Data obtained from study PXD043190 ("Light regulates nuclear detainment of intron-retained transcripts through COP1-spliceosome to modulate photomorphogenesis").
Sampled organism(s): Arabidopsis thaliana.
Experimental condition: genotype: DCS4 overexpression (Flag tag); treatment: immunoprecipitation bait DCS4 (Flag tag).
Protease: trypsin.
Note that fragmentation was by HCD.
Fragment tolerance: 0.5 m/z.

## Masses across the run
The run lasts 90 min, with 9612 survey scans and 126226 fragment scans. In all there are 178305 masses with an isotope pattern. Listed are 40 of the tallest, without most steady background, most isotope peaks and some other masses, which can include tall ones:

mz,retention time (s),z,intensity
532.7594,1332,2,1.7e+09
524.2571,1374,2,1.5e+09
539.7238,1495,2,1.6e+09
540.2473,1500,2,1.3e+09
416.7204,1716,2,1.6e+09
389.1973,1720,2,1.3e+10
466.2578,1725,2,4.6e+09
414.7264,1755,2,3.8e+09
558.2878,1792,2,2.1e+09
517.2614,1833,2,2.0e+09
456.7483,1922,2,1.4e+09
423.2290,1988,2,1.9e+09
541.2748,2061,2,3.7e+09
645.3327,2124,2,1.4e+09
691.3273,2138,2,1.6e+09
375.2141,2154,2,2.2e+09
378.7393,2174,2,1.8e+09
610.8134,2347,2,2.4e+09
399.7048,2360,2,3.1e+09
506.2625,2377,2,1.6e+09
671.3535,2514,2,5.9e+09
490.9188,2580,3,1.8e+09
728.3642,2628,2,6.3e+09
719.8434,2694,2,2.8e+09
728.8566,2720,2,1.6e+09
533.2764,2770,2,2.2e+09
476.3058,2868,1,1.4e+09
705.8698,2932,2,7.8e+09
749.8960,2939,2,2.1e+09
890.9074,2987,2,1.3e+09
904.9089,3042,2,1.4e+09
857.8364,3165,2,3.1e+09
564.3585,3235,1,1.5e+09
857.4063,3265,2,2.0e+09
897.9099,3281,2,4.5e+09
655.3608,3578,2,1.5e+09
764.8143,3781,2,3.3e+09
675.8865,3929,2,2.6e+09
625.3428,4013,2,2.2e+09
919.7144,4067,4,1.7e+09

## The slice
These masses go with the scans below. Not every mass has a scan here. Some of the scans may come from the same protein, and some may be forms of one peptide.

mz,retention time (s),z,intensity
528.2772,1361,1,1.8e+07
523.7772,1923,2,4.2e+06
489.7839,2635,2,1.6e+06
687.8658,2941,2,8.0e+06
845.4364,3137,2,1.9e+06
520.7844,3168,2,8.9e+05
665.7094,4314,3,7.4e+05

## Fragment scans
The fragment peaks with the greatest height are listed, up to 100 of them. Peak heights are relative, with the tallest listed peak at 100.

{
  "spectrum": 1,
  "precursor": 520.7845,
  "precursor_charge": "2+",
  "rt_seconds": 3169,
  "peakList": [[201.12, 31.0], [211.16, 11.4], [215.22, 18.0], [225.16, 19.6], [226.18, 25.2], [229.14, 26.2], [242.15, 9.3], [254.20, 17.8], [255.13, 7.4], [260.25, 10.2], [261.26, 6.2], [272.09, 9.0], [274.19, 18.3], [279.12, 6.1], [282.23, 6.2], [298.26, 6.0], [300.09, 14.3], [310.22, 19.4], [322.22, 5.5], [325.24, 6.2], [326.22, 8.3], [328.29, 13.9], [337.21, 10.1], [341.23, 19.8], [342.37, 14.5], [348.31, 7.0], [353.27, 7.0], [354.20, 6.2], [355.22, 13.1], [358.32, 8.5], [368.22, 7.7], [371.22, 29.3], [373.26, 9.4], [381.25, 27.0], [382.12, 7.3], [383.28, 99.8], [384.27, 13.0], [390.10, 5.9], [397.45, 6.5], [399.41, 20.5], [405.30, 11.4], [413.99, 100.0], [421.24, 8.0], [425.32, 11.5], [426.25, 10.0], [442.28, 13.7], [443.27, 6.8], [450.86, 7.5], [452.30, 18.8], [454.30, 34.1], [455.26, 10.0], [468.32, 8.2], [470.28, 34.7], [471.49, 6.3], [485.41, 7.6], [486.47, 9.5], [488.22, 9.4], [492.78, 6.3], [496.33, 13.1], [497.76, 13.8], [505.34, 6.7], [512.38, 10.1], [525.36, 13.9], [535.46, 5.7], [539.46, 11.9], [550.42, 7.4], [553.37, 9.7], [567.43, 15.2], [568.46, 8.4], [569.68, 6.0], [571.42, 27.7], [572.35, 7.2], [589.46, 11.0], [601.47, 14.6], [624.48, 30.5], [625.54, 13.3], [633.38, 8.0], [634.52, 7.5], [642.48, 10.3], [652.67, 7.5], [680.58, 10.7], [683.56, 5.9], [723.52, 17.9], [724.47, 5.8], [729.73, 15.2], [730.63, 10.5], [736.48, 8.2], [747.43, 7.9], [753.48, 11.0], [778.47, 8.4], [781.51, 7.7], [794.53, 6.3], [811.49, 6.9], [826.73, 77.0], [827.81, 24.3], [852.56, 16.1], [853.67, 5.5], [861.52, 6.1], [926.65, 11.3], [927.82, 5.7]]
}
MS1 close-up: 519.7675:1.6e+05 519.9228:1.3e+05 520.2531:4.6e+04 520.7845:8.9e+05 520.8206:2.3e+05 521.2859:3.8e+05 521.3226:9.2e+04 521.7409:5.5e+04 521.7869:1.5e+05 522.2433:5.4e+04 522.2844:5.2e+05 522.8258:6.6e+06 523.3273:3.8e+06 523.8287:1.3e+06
Fragment annotation: 470.28 b5; 201.12 a2; 624.48 b7; 571.42 y6; 381.25 b4-H2O; 229.14 b2; 399.41 b4; 310.22 b3-H2O; 723.52 b8; 852.56 b9; 567.43 b6; 328.29 b3; 625.54 b7 isotope; 211.16 b2-H2O; 642.48 y7; 553.37 y6-H2O; 382.12 b4-H2O isotope; 572.35 y6 isotope; 794.53 y9-H2O; 724.47 b8 isotope; 853.67 b9 isotope
Top hit: EVVAAPGVELG
Reliability: 99%
From: Dihydrolipoyllysine-residue acetyltransferase component 5 of pyruvate dehydrogenase complex, chloroplastic (EMB3003, Q9C8P0)

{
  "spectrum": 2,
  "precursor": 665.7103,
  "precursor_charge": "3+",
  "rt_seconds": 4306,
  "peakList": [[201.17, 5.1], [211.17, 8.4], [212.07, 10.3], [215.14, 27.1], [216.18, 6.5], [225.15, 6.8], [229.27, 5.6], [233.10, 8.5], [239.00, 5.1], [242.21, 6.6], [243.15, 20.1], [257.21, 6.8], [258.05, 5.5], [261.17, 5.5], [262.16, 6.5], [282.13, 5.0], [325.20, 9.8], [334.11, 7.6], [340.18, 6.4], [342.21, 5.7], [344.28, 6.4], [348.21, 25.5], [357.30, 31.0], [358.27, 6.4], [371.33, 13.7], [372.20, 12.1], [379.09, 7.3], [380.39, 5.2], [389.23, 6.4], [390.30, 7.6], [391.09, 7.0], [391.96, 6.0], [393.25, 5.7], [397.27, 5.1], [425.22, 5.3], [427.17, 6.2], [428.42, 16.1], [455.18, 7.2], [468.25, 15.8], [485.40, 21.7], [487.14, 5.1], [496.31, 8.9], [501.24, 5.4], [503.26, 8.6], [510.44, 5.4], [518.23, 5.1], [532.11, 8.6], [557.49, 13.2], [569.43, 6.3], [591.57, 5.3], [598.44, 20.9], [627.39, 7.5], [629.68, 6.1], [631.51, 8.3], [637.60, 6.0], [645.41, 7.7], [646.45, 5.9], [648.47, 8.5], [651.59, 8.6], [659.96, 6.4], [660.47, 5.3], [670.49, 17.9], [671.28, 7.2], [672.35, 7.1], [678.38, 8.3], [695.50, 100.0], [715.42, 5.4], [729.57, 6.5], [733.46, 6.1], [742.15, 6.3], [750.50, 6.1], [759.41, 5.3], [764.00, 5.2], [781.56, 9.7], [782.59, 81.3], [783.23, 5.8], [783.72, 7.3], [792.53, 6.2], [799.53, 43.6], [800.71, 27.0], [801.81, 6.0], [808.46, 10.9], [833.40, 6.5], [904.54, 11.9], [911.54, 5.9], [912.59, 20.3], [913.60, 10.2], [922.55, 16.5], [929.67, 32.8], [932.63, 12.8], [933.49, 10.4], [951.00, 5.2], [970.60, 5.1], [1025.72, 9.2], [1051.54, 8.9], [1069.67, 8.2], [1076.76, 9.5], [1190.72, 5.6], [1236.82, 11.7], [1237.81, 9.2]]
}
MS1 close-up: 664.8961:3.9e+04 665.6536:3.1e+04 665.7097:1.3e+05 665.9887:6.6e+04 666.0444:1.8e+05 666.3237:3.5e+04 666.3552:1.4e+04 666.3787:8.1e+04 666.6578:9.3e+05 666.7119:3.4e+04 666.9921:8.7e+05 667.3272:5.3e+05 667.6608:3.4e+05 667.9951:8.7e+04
Fragment annotation: 782.59 y7-NH3; 799.53 y7; 357.30 y3; 215.14 a2 or y4(2+); 800.71 y7 isotope; 485.40 b4-H2O; 912.59 y8; 243.15 b2; 670.49 y6; 428.42 y4; 557.49 y5; 1236.82 y11; 913.60 y8 isotope; 781.56 y7-H2O; 1025.72 y9; 1237.81 y11 isotope; 503.26 b4; 631.51 b5; 390.30 b3; 225.15 b2-H2O; 242.21 y2-H2O; 358.27 y3 isotope; 759.41 b6; 970.60 b8
Top hit: EIFLQQPNLLELEAPIK
Reliability: 99%
From: Serine/threonine-protein phosphatase PP1 isozyme 2 (TOPP2, P48482) (or a close relative)

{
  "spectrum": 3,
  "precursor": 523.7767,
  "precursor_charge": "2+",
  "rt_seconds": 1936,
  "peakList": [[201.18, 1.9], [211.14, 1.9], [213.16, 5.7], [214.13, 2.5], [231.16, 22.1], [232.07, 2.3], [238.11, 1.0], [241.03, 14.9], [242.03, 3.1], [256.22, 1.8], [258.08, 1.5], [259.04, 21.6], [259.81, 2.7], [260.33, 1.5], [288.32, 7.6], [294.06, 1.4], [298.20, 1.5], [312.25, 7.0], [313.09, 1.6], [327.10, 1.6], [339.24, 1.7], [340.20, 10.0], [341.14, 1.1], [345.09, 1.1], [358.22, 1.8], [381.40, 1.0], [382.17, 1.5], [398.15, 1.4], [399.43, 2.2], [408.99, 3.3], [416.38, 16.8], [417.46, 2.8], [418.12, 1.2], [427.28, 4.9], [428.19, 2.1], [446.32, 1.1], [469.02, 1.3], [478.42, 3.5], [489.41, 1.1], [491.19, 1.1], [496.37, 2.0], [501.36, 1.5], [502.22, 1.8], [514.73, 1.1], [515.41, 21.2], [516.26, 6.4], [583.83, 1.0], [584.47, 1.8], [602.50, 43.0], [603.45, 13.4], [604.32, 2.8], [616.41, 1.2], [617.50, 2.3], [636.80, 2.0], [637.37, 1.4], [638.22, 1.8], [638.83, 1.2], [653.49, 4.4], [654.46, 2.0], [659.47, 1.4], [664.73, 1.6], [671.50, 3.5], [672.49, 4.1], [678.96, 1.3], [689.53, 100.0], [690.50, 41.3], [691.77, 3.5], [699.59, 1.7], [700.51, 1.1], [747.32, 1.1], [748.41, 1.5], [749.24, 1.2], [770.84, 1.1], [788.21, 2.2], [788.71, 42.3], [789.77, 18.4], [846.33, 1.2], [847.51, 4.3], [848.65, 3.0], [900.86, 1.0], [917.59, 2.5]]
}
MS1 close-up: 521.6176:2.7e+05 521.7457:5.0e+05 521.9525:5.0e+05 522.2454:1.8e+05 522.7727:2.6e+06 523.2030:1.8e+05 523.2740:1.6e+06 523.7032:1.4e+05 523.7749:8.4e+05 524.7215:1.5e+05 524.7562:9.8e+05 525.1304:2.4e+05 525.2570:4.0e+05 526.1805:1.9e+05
Fragment annotation: 689.53 y6; 602.50 y5; 788.71 y7; 690.50 y6 isotope; 231.16 a2; 259.04 b2; 515.41 y4; 789.77 y7 isotope; 416.38 y3; 603.45 y5 isotope; 340.20 b3-H2O; 288.32 y2; 516.26 y4 isotope; 427.28 b4-H2O; 672.49 y6-NH3; 671.50 y6-H2O; 417.46 y3 isotope; 917.59 y8; 399.43 y3-NH3
Top hit: EEVSSVQLR
Reliability: 99%
From: Carotene epsilon-monooxygenase, chloroplastic (CYP97C1, Q6TBX7)

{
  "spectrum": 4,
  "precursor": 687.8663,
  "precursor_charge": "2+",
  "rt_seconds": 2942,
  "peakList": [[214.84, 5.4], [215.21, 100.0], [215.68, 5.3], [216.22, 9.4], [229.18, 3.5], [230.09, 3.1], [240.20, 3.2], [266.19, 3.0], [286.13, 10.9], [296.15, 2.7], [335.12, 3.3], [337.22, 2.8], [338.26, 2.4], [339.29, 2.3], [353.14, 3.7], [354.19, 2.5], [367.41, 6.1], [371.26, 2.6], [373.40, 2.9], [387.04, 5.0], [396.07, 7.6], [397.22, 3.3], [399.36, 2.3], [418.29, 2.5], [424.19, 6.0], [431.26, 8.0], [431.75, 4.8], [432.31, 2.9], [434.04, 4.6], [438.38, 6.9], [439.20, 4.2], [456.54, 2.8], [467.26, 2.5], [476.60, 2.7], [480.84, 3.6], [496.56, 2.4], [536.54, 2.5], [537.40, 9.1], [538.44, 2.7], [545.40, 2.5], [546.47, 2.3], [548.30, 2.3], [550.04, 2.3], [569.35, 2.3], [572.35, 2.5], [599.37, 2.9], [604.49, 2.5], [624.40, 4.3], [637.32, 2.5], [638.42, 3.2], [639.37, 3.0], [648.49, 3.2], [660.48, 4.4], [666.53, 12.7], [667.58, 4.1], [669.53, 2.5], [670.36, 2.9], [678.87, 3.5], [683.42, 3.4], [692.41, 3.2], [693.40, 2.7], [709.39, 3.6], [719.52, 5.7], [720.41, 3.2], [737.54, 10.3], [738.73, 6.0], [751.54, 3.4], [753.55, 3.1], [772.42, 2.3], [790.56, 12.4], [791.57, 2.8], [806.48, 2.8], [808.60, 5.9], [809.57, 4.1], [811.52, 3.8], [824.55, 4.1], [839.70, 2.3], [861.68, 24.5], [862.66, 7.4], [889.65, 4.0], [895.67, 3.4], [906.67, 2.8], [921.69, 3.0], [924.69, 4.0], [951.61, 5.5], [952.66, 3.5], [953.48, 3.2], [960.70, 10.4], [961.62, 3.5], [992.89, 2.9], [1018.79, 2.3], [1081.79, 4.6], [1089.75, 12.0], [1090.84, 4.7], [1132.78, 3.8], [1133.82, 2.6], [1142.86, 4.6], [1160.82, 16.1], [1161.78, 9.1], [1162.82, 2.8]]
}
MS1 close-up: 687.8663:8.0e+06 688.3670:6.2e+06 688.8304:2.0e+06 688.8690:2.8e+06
Fragment annotation: 215.21 y2; 861.68 b10; 1160.82 b13; 790.56 b9; 1089.75 b12; 286.13 y3; 960.70 b11; 1161.78 b13 isotope; 862.66 b10 isotope; 719.52 b8; 951.61 y10; 1090.84 b12 isotope; 952.66 y10 isotope; 961.62 b11 isotope; 720.41 b8 isotope; 266.19 b3; 791.57 b9 isotope; 337.22 b4
Top hit: APPASPPTAAVEAPV
Reliability: 99%
From: Dihydrolipoyllysine-residue acetyltransferase component 5 of pyruvate dehydrogenase complex, chloroplastic (EMB3003, Q9C8P0)

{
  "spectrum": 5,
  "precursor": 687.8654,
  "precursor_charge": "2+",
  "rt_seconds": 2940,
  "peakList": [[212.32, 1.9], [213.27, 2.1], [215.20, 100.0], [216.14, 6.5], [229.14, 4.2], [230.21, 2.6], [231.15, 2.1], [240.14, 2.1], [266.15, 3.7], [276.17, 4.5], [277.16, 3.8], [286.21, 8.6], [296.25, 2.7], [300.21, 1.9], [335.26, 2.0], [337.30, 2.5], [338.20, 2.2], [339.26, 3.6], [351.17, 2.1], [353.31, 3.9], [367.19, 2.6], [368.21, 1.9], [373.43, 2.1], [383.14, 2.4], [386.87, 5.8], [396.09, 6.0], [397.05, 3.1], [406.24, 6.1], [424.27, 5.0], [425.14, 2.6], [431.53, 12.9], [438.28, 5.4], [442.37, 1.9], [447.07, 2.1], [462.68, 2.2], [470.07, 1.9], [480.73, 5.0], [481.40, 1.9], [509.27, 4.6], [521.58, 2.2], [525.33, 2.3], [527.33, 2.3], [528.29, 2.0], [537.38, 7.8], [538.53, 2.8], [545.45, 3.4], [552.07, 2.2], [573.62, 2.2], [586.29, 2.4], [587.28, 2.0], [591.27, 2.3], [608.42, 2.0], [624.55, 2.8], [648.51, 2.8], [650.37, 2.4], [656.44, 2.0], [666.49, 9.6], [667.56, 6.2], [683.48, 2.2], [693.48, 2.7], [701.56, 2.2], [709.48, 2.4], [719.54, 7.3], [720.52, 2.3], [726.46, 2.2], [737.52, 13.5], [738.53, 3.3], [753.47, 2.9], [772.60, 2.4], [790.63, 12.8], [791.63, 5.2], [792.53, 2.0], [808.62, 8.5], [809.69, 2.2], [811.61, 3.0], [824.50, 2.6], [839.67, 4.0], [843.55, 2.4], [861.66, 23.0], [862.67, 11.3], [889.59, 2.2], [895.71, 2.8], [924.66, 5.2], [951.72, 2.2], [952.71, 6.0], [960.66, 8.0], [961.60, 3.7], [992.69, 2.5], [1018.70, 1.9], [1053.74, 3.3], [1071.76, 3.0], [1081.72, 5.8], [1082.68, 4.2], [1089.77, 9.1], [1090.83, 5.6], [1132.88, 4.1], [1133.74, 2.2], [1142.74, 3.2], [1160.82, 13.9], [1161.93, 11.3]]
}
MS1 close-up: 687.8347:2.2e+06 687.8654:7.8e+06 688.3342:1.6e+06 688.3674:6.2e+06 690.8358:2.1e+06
Same precursor as scan 4 and at about the same time. Recurring here: that scan's b9, b10, b11, b12, b13, y2, y3 and y10.
Fragment annotation: 215.20 y2; 861.66 b10; 1160.82 b13; 790.63 b9; 862.67 b10 isotope; 1161.93 b13 isotope; 1089.77 b12; 286.21 y3; 960.66 b11; 719.54 b8; 1090.83 b12 isotope; 791.63 b9 isotope; 961.60 b11 isotope; 1142.74 b13-H2O; 1071.76 b12-H2O; 337.30 b4; 772.60 b9-H2O; 843.55 b10-H2O; 720.52 b8 isotope; 951.72 y10; 521.58 b6; 701.56 b8-H2O
Top hit: APPASPPTAAVEAPV
Reliability: 99%
From: Dihydrolipoyllysine-residue acetyltransferase component 5 of pyruvate dehydrogenase complex, chloroplastic (EMB3003, Q9C8P0)

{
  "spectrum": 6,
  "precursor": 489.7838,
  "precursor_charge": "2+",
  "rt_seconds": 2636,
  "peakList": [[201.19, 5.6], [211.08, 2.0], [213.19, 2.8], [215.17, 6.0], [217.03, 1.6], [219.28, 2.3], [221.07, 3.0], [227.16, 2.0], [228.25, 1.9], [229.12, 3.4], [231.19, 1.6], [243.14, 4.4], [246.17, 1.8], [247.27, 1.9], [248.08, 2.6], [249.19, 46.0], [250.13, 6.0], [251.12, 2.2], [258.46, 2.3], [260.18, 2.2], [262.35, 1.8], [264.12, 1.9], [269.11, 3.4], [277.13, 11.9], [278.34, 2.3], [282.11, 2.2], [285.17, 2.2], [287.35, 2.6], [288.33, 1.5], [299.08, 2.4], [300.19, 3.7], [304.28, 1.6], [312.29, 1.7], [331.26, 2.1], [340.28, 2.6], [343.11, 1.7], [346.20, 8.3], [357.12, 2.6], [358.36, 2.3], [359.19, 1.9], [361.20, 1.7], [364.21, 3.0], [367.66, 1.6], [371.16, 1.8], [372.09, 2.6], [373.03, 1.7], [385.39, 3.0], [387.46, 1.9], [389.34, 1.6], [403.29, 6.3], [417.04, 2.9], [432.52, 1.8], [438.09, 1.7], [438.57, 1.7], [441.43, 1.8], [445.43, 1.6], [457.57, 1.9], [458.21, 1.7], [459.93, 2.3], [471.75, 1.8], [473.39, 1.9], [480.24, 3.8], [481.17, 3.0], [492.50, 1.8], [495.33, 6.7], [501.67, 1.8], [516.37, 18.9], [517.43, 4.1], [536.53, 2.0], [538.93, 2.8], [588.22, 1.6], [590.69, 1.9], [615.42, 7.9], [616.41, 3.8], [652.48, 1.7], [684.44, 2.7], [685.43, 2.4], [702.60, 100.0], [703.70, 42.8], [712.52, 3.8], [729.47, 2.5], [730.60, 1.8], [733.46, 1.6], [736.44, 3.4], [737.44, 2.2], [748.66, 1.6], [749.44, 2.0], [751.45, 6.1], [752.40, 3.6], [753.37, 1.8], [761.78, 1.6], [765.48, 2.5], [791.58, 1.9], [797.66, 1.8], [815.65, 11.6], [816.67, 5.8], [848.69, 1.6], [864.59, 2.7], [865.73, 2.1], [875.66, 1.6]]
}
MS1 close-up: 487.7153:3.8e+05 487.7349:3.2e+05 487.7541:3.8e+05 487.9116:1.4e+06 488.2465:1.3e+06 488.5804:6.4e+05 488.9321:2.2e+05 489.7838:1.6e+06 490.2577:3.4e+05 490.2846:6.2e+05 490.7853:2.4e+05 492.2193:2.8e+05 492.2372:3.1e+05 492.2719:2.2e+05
Fragment annotation: 702.60 y6; 249.19 a2; 703.70 y6 isotope; 516.37 y4; 277.13 b2; 815.65 y7; 346.20 b3-H2O; 615.42 y5; 403.29 y3; 816.67 y7 isotope; 517.43 y4 isotope; 616.41 y5 isotope; 364.21 b3; 684.44 y6-H2O
Top hit: YLSVIVER
Reliability: 99%
From: Carotene epsilon-monooxygenase, chloroplastic (CYP97C1, Q6TBX7)

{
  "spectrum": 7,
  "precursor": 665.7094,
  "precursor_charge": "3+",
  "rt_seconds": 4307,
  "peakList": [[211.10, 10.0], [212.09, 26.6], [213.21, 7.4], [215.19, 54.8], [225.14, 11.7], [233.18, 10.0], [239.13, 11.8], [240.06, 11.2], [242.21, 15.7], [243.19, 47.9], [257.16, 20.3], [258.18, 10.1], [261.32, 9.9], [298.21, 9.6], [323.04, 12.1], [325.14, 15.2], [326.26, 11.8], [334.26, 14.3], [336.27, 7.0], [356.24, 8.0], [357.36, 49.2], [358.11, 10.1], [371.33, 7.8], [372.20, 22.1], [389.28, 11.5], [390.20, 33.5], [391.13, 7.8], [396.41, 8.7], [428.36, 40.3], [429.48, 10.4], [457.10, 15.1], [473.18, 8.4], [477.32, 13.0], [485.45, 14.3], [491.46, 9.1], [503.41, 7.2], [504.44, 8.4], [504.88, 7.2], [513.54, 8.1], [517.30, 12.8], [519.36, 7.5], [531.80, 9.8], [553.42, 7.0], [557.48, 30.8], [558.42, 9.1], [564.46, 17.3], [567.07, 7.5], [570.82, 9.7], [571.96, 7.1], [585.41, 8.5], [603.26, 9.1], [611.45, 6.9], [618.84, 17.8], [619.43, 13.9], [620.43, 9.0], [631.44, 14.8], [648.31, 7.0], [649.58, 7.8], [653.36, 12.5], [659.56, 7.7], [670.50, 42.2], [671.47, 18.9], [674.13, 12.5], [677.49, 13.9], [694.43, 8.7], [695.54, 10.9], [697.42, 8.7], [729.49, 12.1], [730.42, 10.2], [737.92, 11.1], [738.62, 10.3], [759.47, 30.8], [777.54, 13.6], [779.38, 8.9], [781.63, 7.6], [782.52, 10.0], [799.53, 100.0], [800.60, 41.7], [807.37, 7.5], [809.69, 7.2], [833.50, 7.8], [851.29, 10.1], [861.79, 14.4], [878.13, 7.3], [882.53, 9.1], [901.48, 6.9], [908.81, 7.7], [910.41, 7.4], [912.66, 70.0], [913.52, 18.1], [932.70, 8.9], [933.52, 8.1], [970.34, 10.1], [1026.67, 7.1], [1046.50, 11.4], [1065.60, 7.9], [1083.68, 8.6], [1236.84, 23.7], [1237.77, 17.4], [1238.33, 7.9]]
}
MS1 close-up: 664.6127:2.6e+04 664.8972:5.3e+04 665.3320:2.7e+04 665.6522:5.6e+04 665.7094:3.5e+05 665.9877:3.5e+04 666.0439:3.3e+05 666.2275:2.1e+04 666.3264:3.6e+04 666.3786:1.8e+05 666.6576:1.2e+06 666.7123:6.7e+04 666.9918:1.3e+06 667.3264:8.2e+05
The same precursor as scan 2 and at about the same time. The peaks in common include scan 2's b6, y3, y4, y5, y6, y7, y8 and y11.
Fragment annotation: 799.53 y7; 912.66 y8; 215.19 a2; 357.36 y3; 243.19 b2; 670.50 y6; 800.60 y7 isotope; 428.36 y4; 390.20 b3; 557.48 y5; 759.47 b6; 1236.84 y11; 671.47 y6 isotope; 913.52 y8 isotope; 1237.77 y11 isotope; 457.10 y8(2+); 631.44 b5; 429.48 y4 isotope; 782.52 y7-NH3; 558.42 y5 isotope; 1083.68 b9; 513.54 y9(2+); 1065.60 b9-H2O; 391.13 b3 isotope; 503.41 b4
Top hit: EIFLQQPNLLELEAPIK
Reliability: 99%
From: Serine/threonine-protein phosphatase PP1 isozyme 2 (TOPP2, P48482) (or a close relative)

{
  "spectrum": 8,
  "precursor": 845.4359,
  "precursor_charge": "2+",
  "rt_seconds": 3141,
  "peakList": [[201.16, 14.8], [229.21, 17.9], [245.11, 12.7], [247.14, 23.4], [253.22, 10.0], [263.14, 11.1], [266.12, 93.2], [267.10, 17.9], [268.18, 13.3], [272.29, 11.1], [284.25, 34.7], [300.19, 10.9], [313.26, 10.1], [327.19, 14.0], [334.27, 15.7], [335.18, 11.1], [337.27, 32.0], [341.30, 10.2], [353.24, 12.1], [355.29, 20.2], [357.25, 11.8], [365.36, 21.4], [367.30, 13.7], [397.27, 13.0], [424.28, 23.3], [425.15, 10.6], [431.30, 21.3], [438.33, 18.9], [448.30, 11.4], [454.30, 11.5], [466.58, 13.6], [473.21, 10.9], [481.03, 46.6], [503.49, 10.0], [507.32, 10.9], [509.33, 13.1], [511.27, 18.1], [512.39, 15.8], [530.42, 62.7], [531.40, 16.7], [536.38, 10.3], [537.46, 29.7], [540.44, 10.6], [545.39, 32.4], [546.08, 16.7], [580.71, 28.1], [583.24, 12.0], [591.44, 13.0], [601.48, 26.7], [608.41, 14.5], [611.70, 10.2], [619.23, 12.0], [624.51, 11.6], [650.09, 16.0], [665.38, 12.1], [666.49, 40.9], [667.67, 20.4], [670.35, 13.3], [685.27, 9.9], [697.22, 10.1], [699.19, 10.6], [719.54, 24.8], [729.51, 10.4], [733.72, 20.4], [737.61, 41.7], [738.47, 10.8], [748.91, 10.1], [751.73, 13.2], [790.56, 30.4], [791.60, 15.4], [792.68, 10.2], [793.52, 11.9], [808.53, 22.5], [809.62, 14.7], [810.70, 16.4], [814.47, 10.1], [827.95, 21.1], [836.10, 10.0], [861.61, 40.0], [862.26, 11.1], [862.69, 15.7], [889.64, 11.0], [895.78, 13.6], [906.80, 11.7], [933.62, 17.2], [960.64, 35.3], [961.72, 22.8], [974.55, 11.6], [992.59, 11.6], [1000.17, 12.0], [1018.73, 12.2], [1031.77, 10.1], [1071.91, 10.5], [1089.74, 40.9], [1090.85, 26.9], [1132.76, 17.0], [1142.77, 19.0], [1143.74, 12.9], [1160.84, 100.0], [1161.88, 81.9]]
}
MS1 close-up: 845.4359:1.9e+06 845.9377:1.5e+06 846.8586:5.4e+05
Against scan 4, the neutral mass is about 315.14 Da heavier. The peaks in common include scan 4's b4, b8, b9, b10, b11, b12 and b13. Moved by the same mass: scan 4's y2 to 530.42 (y5 here), y3 to 601.48 (y6 here).
Fragment annotation: 1160.84 b13; 1161.88 b13 isotope; 530.42 y5; 1089.74 b12; 861.61 b10; 960.64 b11; 337.27 b4; 790.56 b9; 1090.85 b12 isotope; 601.48 y6; 719.54 b8; 247.14 y2; 424.28 b5; 961.72 b11 isotope; 229.21 y2-H2O; 531.40 y5 isotope; 334.27 y3; 791.60 b9 isotope
Top hit: APPASPPTAAVEAPVSVE
Reliability: 99%
From: Dihydrolipoyllysine-residue acetyltransferase component 5 of pyruvate dehydrogenase complex, chloroplastic (EMB3003, Q9C8P0)

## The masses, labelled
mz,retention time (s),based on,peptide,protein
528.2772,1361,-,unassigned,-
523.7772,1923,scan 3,EEVSSVQLR,CYP97C1
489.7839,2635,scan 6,YLSVIVER,CYP97C1
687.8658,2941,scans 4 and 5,APPASPPTAAVEAPV,EMB3003
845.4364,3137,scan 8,APPASPPTAAVEAPVSVE,EMB3003
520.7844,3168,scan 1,EVVAAPGVELG,EMB3003
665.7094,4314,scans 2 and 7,EIFLQQPNLLELEAPIK,TOPP2 (or a close relative)

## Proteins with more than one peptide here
- Scans 1, 4, 5 and 8: 3 peptides of Dihydrolipoyllysine-residue acetyltransferase component 5 of pyruvate dehydrogenase complex, chloroplastic (EMB3003, Q9C8P0). These scans cover residues 138-155 and 234-244 of its 465 residues.
- Scans 3 and 6: 2 peptides of Carotene epsilon-monooxygenase, chloroplastic (CYP97C1, Q6TBX7). These scans cover residues 180-187 and 330-338 of its 539 residues.